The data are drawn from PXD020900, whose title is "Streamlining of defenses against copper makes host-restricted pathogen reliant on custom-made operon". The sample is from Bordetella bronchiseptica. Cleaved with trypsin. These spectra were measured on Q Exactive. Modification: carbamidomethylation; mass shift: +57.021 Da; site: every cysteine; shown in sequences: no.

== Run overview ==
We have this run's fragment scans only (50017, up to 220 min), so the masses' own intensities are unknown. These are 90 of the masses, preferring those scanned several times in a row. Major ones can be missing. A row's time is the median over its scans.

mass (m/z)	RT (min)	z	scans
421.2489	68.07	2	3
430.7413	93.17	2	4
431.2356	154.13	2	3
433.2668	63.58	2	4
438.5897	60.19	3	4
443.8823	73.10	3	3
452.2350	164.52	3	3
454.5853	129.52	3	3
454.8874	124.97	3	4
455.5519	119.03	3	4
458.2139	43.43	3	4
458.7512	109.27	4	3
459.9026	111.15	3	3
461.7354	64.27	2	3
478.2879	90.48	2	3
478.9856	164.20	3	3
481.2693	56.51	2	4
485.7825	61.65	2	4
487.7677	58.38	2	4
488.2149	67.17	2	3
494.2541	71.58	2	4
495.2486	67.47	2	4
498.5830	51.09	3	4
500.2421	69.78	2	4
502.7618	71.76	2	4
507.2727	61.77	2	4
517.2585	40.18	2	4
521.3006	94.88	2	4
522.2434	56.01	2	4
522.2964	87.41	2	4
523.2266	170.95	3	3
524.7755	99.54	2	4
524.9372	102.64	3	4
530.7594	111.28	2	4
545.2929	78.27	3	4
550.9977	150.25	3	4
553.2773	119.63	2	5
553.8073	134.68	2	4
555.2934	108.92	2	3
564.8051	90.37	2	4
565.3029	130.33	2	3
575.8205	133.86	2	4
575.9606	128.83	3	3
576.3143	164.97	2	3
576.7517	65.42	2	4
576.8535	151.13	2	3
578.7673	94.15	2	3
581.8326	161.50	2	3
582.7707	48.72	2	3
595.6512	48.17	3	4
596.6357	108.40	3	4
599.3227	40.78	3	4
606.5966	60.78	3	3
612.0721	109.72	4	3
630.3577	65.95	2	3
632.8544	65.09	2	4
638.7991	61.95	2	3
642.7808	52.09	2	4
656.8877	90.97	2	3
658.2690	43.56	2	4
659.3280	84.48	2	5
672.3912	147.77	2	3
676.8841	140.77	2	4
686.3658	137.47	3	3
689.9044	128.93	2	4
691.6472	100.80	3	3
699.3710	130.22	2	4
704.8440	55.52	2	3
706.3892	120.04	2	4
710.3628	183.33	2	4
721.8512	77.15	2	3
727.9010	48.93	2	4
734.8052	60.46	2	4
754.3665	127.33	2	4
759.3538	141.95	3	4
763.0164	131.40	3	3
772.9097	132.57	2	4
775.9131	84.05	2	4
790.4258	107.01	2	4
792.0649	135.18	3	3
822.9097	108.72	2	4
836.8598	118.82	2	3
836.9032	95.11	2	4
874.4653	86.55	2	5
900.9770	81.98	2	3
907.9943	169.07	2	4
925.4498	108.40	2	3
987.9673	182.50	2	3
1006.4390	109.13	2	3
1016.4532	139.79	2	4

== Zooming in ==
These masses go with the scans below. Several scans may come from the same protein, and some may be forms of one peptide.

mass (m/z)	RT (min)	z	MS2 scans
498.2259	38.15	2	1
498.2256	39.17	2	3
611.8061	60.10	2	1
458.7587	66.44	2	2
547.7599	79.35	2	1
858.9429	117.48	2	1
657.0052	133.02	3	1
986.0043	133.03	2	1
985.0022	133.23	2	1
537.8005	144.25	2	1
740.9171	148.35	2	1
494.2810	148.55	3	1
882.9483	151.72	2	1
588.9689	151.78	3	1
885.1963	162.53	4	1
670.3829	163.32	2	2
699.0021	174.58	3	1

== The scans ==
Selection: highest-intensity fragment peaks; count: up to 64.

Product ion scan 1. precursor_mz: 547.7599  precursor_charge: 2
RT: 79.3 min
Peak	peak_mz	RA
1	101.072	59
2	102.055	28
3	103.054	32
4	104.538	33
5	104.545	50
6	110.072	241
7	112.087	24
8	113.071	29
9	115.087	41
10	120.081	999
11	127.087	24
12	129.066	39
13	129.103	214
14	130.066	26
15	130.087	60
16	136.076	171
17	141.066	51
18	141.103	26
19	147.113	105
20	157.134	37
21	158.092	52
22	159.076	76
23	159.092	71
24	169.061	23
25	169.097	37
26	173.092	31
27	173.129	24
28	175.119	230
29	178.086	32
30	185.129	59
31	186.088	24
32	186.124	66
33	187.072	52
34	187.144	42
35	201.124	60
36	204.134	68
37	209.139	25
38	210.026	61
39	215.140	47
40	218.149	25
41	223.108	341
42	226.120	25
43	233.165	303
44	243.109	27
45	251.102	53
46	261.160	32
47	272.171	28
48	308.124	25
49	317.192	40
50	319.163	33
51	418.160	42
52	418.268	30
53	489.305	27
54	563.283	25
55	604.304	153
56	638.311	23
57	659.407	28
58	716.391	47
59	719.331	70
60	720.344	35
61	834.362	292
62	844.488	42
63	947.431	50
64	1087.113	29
Annotated peaks:
175.12,y1
317.19,y3
604.30,y6
719.33,y7
834.36,y8
947.43,y9
261.16,b2
158.09,y1-NH3
233.17,a2
141.07,internal-GT-H2O
159.08,internal-GT
102.06,E immonium
112.09,R-NH3 immonium
120.08,F immonium
Match: FLDDGTEAAR
Certainty: secure
Protein: FCD domain protein (L490_4474, A0ABR4RLU5)

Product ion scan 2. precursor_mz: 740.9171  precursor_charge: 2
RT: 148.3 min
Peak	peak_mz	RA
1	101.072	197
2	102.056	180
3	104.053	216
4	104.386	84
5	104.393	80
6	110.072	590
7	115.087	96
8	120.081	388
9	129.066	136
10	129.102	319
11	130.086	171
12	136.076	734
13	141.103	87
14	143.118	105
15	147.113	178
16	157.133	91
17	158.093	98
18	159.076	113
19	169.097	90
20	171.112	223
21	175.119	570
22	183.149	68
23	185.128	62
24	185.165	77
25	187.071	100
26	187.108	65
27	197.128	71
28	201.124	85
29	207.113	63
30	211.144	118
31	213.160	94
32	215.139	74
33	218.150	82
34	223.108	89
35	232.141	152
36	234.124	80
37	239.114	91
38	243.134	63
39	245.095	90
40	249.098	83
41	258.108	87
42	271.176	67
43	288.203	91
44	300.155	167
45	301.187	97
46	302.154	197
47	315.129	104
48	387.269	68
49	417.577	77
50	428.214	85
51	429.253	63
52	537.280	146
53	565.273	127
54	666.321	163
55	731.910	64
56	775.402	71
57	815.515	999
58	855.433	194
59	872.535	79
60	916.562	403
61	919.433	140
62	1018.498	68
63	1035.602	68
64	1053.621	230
Annotated peaks:
175.12,y1
288.20,y2
387.27,y3
815.52,y7
916.56,y8
1053.62,y9
171.11,b2
300.16,b3
428.21,b4
565.27,b5
666.32,b6
158.09,y1-NH3
271.18,y2-NH3
1035.60,y9-H2O
143.12,a2
537.28,a5
731.91,parent-H2O++
159.08,internal-GE-CO
183.15,internal-PL-CO
185.17,internal-VI-CO
187.07,internal-GE
211.14,internal-PL
213.16,internal-VI
239.11,internal-HT
258.11,internal-EQ
315.13,internal-GEQ
429.25,internal-PLFA
101.07,Q immonium
102.06,E immonium
110.07,H immonium
120.08,F immonium
Match: IGEQHTPLFAVIR
Certainty: secure
Protein: FCD domain protein (L490_4474, A0ABR4RLU5)

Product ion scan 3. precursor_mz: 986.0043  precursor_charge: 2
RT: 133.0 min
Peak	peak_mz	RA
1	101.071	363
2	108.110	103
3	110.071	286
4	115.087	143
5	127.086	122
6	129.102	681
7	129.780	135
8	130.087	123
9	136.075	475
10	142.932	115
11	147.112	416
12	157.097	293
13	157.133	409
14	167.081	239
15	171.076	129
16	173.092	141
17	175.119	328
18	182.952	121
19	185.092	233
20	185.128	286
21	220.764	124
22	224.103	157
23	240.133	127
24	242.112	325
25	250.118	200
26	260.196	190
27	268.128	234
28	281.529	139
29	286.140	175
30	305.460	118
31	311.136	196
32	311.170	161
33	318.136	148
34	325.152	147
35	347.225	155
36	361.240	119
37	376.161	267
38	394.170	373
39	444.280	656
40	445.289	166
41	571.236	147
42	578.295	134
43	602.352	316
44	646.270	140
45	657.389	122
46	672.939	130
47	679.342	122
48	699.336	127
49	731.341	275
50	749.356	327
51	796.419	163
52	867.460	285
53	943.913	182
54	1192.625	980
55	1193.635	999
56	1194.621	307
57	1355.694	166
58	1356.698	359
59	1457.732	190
Annotated peaks:
147.11,y1
260.20,y2
347.23,y3
444.28,y4
602.35,y6
796.42,y8
867.46,y9
1192.63,y12
1355.69,y13
185.13,b2
129.10,y1-H2O
130.09,y1-NH3
311.17,b4-H2O
157.13,a2
224.10,internal-SGP-H2O
242.11,internal-SGP
268.13,internal-PST-H2O
286.14,internal-PST
110.07,H immonium
136.08,Y immonium
1193.64,y12 isotope
1356.70,y13 isotope
Match: ALSGPSTYPLDAGHSAPSLK selected as M+2
Certainty: secure
Protein: FCD domain protein (L490_4474, A0ABR4RLU5)

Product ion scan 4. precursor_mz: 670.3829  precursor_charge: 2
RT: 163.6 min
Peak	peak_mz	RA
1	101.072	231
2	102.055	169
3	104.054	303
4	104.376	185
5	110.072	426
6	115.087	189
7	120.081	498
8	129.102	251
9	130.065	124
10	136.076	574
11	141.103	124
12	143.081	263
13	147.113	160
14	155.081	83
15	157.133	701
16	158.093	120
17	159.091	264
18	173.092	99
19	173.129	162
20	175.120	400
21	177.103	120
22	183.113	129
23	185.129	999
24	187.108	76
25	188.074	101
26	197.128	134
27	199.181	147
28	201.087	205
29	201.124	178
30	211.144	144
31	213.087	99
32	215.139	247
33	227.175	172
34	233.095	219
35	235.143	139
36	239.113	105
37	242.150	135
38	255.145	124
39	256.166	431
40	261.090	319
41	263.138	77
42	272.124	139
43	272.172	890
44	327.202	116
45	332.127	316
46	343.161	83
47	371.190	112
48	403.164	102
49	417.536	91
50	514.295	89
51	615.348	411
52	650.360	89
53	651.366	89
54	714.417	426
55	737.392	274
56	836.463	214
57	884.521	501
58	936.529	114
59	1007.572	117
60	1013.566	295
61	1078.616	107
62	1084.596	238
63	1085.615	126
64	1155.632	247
Annotated peaks:
175.12,y1
272.17,y2
514.30,y4
615.35,y5
714.42,y6
884.52,y8
1013.57,y9
1084.60,y10
1155.63,y11
185.13,b2
256.17,b3
327.20,b4
158.09,y1-NH3
255.15,y2-NH3
157.13,a2
115.09,internal-AA-CO
143.08,internal-AA
173.09,internal-AE-CO
173.13,internal-VT-CO
183.11,internal-VT-H2O
197.13,internal-TI-H2O
201.09,internal-AE
201.12,internal-VT
215.14,internal-TI
272.12,internal-AAE
371.19,internal-AEGL
102.06,E immonium
Match: ALAAEGLVTIEPR
Certainty: secure
Protein: FCD domain protein (L490_4474, A0ABR4RLU5)
Likely interfering peptide: MEAAVVSGIAFSR, charge 2, m/z 669.35; its peaks: b2 261.09, b3 332.13, b4 403.16, y6 650.36, y7 737.39, y8 836.46

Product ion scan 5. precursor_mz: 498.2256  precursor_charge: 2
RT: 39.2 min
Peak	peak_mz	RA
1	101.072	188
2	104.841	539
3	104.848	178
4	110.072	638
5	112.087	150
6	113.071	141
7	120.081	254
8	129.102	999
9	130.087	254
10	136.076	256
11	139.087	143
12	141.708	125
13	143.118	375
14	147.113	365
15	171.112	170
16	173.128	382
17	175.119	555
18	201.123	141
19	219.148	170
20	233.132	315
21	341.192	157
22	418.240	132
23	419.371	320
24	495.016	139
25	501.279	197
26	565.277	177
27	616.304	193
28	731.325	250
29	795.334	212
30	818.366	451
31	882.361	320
Annotated peaks:
175.12,y1
418.24,y4
565.28,y5
795.33,y7
882.36,y8
201.12,b2
501.28,y5-CH4SO
616.30,y6-CH4SO
818.37,y8-CH4SO
173.13,a2
112.09,R-NH3 immonium
Match: LSDDM[+15.9949]GVSR
Certainty: secure
Protein: FCD domain protein (L490_4474, A0ABR4RLU5)

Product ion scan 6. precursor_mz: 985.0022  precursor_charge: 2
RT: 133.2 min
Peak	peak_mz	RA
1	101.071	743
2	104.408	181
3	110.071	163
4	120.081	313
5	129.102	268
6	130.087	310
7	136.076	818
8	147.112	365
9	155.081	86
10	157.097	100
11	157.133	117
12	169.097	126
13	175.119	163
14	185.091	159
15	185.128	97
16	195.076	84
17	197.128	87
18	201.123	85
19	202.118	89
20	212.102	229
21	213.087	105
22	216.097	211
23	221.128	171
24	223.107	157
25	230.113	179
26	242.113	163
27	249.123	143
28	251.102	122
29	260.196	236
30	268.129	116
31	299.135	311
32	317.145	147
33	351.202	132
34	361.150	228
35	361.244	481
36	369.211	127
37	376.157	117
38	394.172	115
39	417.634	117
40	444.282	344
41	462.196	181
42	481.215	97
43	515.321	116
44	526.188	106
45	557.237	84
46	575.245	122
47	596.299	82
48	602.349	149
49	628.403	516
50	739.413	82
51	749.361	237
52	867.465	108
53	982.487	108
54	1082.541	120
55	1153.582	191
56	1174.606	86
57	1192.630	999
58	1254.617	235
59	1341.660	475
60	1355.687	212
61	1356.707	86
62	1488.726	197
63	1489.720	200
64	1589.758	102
Annotated peaks:
147.11,y1
260.20,y2
444.28,y4
515.32,y5
602.35,y6
739.41,y7
867.47,y9
982.49,y10
1192.63,y12
1355.69,y13
185.13,b2
129.10,y1-H2O
130.09,y1-NH3
596.30,b7-H2O
157.13,a2
242.11,internal-SGP
369.21,internal-APSL
110.07,H immonium
136.08,Y immonium
Match: ALSGPSTYPLDAGHSAPSLK
Certainty: secure
Protein: FCD domain protein (L490_4474, A0ABR4RLU5)

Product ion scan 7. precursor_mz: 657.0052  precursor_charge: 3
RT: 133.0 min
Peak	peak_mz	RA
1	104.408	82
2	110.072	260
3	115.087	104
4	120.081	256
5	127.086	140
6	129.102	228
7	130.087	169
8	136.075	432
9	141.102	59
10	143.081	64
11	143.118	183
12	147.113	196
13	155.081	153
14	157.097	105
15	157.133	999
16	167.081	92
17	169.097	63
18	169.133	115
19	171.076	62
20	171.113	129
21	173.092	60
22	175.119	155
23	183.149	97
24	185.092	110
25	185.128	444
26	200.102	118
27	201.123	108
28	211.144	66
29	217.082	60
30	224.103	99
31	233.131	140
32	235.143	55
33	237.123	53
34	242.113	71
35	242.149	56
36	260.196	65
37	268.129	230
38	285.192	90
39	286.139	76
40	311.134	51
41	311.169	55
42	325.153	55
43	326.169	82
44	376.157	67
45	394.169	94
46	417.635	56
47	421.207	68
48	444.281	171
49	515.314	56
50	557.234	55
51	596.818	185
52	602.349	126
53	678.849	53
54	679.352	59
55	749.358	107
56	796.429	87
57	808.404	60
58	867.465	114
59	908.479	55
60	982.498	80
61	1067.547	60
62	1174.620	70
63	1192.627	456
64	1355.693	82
The same neutral mass as scan 6, in a different charge state and at about the same time. The peaks in common include that scan's y2, y4, y5, y6, y9, y10, y12 and y13.
Annotated peaks:
147.11,y1
260.20,y2
444.28,y4
515.31,y5
602.35,y6
796.43,y8
867.47,y9
982.50,y10
1192.63,y12
596.82,y12++
1355.69,y13
185.13,b2
129.10,y1-H2O
130.09,y1-NH3
1174.62,y12-H2O
311.17,b4-H2O
157.13,a2
127.09,internal-GP-CO
141.10,internal-AP-CO
155.08,internal-GP
157.10,internal-PS-CO
167.08,internal-PS-H2O
169.10,internal-AP
183.15,internal-PL-CO
185.09,internal-PS
201.12,internal-LS
211.14,internal-PL
224.10,internal-SGP-H2O
242.11,internal-SGP
268.13,internal-PST-H2O
286.14,internal-PST
326.17,internal-PLD
110.07,H immonium
136.08,Y immonium
Match: ALSGPSTYPLDAGHSAPSLK
Certainty: secure
Protein: FCD domain protein (L490_4474, A0ABR4RLU5)

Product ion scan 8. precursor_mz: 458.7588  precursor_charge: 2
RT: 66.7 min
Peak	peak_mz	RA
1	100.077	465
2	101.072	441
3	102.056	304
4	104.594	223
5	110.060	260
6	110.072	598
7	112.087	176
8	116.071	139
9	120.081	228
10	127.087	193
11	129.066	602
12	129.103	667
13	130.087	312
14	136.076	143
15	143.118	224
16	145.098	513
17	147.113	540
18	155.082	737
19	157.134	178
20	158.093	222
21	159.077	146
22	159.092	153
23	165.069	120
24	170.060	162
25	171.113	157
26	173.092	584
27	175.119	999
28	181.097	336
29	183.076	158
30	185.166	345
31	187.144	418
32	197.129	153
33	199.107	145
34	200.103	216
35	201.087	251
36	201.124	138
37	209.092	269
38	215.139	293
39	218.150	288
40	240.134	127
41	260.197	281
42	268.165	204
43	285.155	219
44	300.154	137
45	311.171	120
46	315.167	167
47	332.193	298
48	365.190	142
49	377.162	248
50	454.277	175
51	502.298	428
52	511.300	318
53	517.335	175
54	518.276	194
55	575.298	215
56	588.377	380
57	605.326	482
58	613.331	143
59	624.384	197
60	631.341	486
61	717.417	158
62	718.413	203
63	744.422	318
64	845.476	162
Annotated peaks:
147.11,y1
218.15,y2
332.19,y3
502.30,y5
631.34,y6
744.42,y7
845.48,y8
173.09,b2
129.10,y1-H2O
130.09,y1-NH3
201.12,y2-NH3
315.17,y3-NH3
613.33,y6-H2O
155.08,b2-H2O
268.17,b3-H2O
145.10,a2
285.16,internal-GLN
300.15,internal-LEG
102.06,E immonium
Match: ATLEGLNAK
Certainty: secure
Protein: FCD domain protein (L490_4474, A0ABR4RLU5)

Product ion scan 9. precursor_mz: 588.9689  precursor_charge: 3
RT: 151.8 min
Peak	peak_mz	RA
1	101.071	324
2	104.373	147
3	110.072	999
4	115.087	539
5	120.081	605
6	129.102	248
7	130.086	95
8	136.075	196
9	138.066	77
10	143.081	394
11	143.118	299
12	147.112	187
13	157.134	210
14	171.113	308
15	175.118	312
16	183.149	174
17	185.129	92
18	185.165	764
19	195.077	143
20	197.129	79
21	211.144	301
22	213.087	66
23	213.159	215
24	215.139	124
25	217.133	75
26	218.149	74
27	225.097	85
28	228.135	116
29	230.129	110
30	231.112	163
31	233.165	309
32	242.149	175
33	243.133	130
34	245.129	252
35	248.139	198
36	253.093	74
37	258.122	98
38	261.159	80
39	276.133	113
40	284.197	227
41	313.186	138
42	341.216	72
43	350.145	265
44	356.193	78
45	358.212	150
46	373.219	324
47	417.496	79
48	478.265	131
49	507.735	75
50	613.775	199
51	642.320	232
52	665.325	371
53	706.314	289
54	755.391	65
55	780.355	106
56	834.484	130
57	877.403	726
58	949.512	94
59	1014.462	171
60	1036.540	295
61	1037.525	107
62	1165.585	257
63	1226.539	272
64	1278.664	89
Annotated peaks:
175.12,y1
373.22,y3
665.33,y5
780.36,y6
877.40,y7
1014.46,y8
507.74,y8++
1226.54,y10
613.78,y10++
143.08,b2
313.19,b4
356.19,y3-NH3
115.09,a2
242.15,internal-ALG
284.20,internal-LGL
350.15,internal-PDH
110.07,H immonium
136.08,Y immonium
Match: AALGLLPDHPDYEPTR
Certainty: secure
Protein: Phosphoglycolate phosphatase (gph_1, A0ABR4R9T0)
Likely interfering peptide: LVQFIESDSIRPYAK, charge 3, m/z 589.32; its peaks: y1 147.11, b2 213.16, y2 218.15, b3 341.22, y4 478.27, y7 834.48, y8 949.51, y9 1036.54, y10 1165.59, y11 1278.66

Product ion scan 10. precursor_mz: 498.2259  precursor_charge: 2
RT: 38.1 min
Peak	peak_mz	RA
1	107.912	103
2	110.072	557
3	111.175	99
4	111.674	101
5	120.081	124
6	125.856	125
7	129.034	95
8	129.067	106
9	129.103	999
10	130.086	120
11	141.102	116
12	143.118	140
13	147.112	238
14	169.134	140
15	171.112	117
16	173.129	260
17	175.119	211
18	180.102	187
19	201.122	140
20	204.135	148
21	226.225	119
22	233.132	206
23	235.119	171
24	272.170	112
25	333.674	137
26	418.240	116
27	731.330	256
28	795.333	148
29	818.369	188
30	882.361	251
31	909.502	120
Same precursor as scan 5. Shared peaks include scan 5's b2, y1, y4, y7 and y8.
Annotated peaks:
175.12,y1
418.24,y4
795.33,y7
882.36,y8
201.12,b2
731.33,y7-CH4SO
818.37,y8-CH4SO
173.13,a2
Match: LSDDM[+15.9949]GVSR
Certainty: secure
Protein: FCD domain protein (L490_4474, A0ABR4RLU5)

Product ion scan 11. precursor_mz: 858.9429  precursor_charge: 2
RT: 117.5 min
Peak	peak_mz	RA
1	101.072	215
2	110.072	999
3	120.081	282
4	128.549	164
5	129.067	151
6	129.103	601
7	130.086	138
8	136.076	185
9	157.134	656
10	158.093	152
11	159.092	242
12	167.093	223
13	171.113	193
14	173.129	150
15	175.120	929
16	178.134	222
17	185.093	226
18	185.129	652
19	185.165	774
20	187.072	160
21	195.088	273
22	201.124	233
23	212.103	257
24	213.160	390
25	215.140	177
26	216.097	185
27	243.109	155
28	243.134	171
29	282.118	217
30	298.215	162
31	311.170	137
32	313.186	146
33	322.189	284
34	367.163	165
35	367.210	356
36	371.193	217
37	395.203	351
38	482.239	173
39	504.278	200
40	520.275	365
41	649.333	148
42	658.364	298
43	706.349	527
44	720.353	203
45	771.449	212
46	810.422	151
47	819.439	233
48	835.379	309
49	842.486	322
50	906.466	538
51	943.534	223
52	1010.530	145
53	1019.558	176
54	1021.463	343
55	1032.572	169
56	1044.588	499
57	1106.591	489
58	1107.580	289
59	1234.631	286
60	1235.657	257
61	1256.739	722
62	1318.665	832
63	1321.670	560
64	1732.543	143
Annotated peaks: no assignments
Match: no peptide assigned

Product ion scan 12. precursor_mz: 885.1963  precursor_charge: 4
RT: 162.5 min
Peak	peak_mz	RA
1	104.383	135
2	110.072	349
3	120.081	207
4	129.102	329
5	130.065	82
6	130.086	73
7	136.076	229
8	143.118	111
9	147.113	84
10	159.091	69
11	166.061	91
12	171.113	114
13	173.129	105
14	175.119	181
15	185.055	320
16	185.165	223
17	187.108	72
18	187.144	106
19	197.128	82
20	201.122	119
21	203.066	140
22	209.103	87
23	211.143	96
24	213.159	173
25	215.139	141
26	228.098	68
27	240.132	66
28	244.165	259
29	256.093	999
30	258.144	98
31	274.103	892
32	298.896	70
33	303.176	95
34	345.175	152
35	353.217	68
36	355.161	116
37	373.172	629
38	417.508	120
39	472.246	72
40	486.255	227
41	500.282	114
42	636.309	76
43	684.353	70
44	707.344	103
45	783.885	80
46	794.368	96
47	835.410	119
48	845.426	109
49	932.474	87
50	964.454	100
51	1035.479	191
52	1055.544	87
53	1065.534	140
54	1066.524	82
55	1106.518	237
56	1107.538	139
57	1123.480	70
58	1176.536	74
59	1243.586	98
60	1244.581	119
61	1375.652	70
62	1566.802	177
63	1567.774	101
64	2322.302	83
Annotated peaks:
175.12,y1
303.18,y3
636.31,y6
707.34,y7
835.41,y8
964.45,y9
1035.48,y10
1106.52,y11
1243.59,y12
1566.80,y15
1055.54,y30+++
203.07,b2
274.10,b3
373.17,b4
486.26,b5
345.18,y7-H2O++
185.06,b2-H2O
256.09,b3-H2O
355.16,b4-H2O
143.12,internal-AV-CO
171.11,internal-AV
185.17,internal-VL-CO
209.10,internal-AH
211.14,internal-PL
213.16,internal-VL
240.13,internal-SAV-H2O
258.14,internal-SAV
110.07,H immonium
120.08,F immonium
1244.58,y12 isotope
Match: DSAVLVCGDTTAHAKPHPLPLLHAAEQAGFEAGR selected as M+1
Certainty: probable
Protein: Phosphoglycolate phosphatase (gph_1, A0ABR4R9T0)

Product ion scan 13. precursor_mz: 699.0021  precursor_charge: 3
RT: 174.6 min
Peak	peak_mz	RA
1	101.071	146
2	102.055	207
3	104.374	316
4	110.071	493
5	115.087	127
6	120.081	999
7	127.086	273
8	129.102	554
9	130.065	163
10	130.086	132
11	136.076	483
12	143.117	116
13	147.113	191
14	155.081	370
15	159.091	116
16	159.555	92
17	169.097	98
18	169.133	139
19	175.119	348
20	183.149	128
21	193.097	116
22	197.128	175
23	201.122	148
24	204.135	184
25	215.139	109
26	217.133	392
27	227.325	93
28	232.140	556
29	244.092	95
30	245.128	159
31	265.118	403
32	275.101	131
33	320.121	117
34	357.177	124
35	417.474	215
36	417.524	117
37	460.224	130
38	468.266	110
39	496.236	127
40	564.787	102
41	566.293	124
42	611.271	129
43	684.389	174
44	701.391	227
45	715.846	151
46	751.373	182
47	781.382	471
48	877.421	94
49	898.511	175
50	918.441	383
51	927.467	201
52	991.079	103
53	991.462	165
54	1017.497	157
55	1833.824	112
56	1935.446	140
Annotated peaks:
175.12,y1
232.14,y2
611.27,y5
781.38,y7
918.44,y8
1017.50,y9
715.85,y13++
751.37,y14++
275.10,b2-H2O
102.06,a1
265.12,a2
127.09,internal-GP-CO
155.08,internal-GP
197.13,internal-LT-H2O
215.14,internal-LT
217.13,internal-PF-CO
245.13,internal-PF
357.18,internal-VEQ
101.07,Q immonium
110.07,H immonium
120.08,F immonium
136.08,Y immonium
Match: EYGPFAGVEQVHGLTYDGR
Certainty: probable
Protein: N-acetyltransferase YedL (L490_0889, A0ABR4RGJ3)

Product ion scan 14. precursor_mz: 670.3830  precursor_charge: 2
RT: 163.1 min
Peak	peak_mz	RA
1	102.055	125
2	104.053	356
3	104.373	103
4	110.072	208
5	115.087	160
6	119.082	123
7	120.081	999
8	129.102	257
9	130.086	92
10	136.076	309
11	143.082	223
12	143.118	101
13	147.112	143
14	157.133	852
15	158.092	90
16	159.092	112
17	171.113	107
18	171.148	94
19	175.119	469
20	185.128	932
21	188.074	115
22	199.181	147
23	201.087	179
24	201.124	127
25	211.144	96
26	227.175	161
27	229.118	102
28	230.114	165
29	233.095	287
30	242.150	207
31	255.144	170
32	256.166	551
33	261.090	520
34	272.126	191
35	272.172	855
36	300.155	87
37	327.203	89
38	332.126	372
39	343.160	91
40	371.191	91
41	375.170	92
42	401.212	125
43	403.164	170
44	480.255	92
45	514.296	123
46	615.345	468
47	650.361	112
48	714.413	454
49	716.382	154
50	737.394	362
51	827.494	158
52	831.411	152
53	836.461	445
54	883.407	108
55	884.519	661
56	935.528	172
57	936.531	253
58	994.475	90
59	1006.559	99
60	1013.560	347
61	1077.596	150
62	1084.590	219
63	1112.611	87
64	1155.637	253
Same precursor as scan 4. Shared peaks include that scan's y2, y4, y5, y6, y8, y9, y10 and y11.
Annotated peaks:
175.12,y1
272.17,y2
401.21,y3
514.30,y4
615.35,y5
714.41,y6
827.49,y7
884.52,y8
1013.56,y9
1084.59,y10
1155.64,y11
185.13,b2
256.17,b3
327.20,b4
158.09,y1-NH3
255.14,y2-NH3
157.13,a2
115.09,internal-AA-CO
143.08,internal-AA
143.12,internal-GL-CO
171.11,internal-GL
201.09,internal-AE
201.12,internal-VT
300.16,internal-EGL
371.19,internal-AEGL
102.06,E immonium
Match: ALAAEGLVTIEPR
Certainty: secure
Protein: FCD domain protein (L490_4474, A0ABR4RLU5)
Likely interfering peptide: MEAAVVSGIAFSR, charge 2, m/z 669.35; its peaks: b2 261.09, b3 332.13, b4 403.16, y4 480.26, y6 650.36, y7 737.39, y8 836.46, y9 935.53, y11 1077.60

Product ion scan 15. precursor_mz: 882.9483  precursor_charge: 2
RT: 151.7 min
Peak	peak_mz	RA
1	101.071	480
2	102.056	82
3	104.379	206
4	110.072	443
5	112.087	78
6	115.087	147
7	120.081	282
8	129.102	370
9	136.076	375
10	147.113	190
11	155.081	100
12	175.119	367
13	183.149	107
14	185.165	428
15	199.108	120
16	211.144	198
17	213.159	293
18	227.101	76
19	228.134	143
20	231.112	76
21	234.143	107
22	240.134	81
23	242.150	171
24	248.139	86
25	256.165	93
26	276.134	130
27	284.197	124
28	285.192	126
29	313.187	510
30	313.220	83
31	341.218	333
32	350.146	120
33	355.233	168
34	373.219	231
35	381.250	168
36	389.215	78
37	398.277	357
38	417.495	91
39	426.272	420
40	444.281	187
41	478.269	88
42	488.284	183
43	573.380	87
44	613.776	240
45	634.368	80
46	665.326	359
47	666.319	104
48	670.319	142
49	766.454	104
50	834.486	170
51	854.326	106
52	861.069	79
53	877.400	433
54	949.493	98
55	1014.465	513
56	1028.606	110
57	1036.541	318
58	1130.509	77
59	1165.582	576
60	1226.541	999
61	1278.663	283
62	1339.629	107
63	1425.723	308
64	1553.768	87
Same neutral mass as scan 9, in a different charge state and at about the same time. Recurring here: that scan's b4, y1, y3, y5, y7, y8, y10 and y10++.
Annotated peaks:
175.12,y1
373.22,y3
665.33,y5
877.40,y7
1014.47,y8
1226.54,y10
613.78,y10++
1339.63,y11
670.32,y11++
256.17,b3
313.19,b4
426.27,b5
115.09,a2
285.19,a4
398.28,a5
242.15,internal-ALG
284.20,internal-LGL
350.15,internal-PDH
355.23,internal-ALGL
381.25,internal-GLLP
102.06,E immonium
110.07,H immonium
112.09,R-NH3 immonium
136.08,Y immonium
Match: AALGLLPDHPDYEPTR
Certainty: secure
Protein: Phosphoglycolate phosphatase (gph_1, A0ABR4R9T0)
Likely interfering peptide: LVQFIESDSIRPYAK, charge 2, m/z 883.48; its peaks: y1 147.11, b2 213.16, b3 341.22, y4 478.27, b4 488.28, y5 634.37, y7 834.49, y9 1036.54, y10 1165.58, y11 1278.66

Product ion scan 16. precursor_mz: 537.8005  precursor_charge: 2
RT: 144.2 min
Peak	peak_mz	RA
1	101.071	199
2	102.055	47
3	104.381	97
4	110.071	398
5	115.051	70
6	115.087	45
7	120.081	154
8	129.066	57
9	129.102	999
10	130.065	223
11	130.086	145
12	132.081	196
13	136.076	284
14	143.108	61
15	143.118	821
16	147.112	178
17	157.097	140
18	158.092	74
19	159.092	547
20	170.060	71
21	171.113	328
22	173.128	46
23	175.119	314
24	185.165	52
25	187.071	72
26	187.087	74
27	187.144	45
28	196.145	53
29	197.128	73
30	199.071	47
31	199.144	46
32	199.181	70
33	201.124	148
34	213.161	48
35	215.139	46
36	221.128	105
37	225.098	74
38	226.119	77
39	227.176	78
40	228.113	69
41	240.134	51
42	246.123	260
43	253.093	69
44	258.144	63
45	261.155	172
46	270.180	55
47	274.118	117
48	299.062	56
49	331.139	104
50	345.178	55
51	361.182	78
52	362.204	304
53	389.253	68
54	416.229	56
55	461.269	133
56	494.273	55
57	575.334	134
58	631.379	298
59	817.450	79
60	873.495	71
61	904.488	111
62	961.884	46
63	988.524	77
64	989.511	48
Annotated peaks:
147.11,y1
261.16,y2
362.20,y3
461.27,y4
631.38,y6
817.45,y7
904.49,y8
171.11,b2
258.14,b3
129.10,y1-H2O
130.09,y1-NH3
345.18,y3-NH3
240.13,b3-H2O
143.12,a2
270.18,internal-GIV
331.14,internal-SWG
159.09,W immonium
Match: GLSWGIVTNK
Certainty: secure
Protein: Phosphoglycolate phosphatase (gph_1, A0ABR4R9T0)

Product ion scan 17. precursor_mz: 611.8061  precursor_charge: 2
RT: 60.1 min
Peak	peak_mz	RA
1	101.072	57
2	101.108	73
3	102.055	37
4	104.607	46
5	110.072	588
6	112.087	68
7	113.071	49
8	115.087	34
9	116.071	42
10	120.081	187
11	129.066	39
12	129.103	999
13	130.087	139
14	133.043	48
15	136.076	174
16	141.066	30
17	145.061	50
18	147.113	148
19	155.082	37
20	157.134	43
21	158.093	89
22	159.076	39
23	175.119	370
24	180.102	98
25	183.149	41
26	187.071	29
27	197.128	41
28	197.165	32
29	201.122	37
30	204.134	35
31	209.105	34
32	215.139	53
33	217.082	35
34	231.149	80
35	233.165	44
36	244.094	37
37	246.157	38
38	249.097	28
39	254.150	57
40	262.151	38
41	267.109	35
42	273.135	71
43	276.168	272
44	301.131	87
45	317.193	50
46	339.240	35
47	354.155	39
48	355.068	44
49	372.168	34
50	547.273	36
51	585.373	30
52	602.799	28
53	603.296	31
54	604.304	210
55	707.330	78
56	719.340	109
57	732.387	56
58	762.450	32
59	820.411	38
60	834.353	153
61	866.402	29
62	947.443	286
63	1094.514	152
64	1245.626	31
Compared with scan 1, this peptide measures about 128.09 Da heavier. Shared peaks include that scan's y1, y3, y6, y7, y8 and y9.
Annotated peaks:
175.12,y1
246.16,y2
317.19,y3
547.27,y5
604.30,y6
719.34,y7
834.35,y8
947.44,y9
1094.51,y10
276.17,b2
158.09,y1-NH3
101.11,a1
602.80,parent-H2O++
603.30,parent-NH3++
102.06,E immonium
112.09,R-NH3 immonium
120.08,F immonium
Match: KFLDDGTEAAR
Certainty: secure
Protein: FCD domain protein (L490_4474, A0ABR4RLU5)

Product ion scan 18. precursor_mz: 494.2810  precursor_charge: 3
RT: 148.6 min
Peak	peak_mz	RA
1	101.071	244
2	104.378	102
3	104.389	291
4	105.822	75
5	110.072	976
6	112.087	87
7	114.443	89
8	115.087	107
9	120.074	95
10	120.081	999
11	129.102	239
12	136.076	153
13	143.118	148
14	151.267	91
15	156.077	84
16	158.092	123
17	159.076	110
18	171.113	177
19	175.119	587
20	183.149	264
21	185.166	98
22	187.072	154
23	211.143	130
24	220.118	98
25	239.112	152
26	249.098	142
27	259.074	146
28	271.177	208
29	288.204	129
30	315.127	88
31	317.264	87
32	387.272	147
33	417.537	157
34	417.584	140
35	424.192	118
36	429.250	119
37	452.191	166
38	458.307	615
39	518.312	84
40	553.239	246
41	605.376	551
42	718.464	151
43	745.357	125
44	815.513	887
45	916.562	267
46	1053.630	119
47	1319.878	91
The same neutral mass as scan 2, in a different charge state and at about the same time. The peaks in common include that scan's b2, y1, y2, y3, y7, y8 and y9.
Annotated peaks:
175.12,y1
288.20,y2
387.27,y3
458.31,y4
605.38,y5
718.46,y6
815.51,y7
916.56,y8
1053.63,y9
171.11,b2
158.09,y1-NH3
271.18,y2-NH3
518.31,y9-H2O++
745.36,b7-H2O
143.12,a2
159.08,internal-GE-CO
183.15,internal-PL-CO
187.07,internal-GE
211.14,internal-PL
239.11,internal-HT
429.25,internal-PLFA
452.19,internal-GEQH
101.07,Q immonium
110.07,H immonium
112.09,R-NH3 immonium
120.08,F immonium
Match: IGEQHTPLFAVIR
Certainty: secure
Protein: FCD domain protein (L490_4474, A0ABR4RLU5)

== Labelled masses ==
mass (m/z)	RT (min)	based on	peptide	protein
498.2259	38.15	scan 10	LSDDM[+15.9949]GVSR	FCD domain protein (A0ABR4RLU5)
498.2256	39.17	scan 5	LSDDM[+15.9949]GVSR	FCD domain protein (A0ABR4RLU5)
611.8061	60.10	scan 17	KFLDDGTEAAR	FCD domain protein (A0ABR4RLU5)
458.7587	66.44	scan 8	ATLEGLNAK	FCD domain protein (A0ABR4RLU5)
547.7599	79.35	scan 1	FLDDGTEAAR	FCD domain protein (A0ABR4RLU5)
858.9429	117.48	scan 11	unknown	-
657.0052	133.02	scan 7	ALSGPSTYPLDAGHSAPSLK	FCD domain protein (A0ABR4RLU5)
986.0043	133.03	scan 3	ALSGPSTYPLDAGHSAPSLK selected as M+2	FCD domain protein (A0ABR4RLU5)
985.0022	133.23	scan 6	ALSGPSTYPLDAGHSAPSLK	FCD domain protein (A0ABR4RLU5)
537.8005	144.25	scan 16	GLSWGIVTNK	Phosphoglycolate phosphatase (A0ABR4R9T0)
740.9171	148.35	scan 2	IGEQHTPLFAVIR	FCD domain protein (A0ABR4RLU5)
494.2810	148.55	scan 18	IGEQHTPLFAVIR	FCD domain protein (A0ABR4RLU5)
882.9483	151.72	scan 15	AALGLLPDHPDYEPTR	Phosphoglycolate phosphatase (A0ABR4R9T0)
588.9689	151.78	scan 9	AALGLLPDHPDYEPTR	Phosphoglycolate phosphatase (A0ABR4R9T0)
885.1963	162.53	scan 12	DSAVLVCGDTTAHAKPHPLPLLHAAEQAGFEAGR selected as M+1	Phosphoglycolate phosphatase (A0ABR4R9T0)
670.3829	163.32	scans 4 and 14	ALAAEGLVTIEPR	FCD domain protein (A0ABR4RLU5)
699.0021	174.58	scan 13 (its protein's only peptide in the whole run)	EYGPFAGVEQVHGLTYDGR	N-acetyltransferase YedL (A0ABR4RGJ3) (rests on one peptide)

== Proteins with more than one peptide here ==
- Scans 1, 2, 3, 4, 5, 6, 7, 8, 10, 14, 17 and 18: 7 peptides of FCD domain protein (L490_4474, A0ABR4RLU5). These scans cover residues 2-34, 57-65, 74-86, 107-115 and 131-141 of its 240 residues.
- Scans 9, 12, 15 and 16: 3 peptides of Phosphoglycolate phosphatase (gph_1, A0ABR4R9T0). These scans cover residues 55-70, 102-111 and 128-161 of its 225 residues.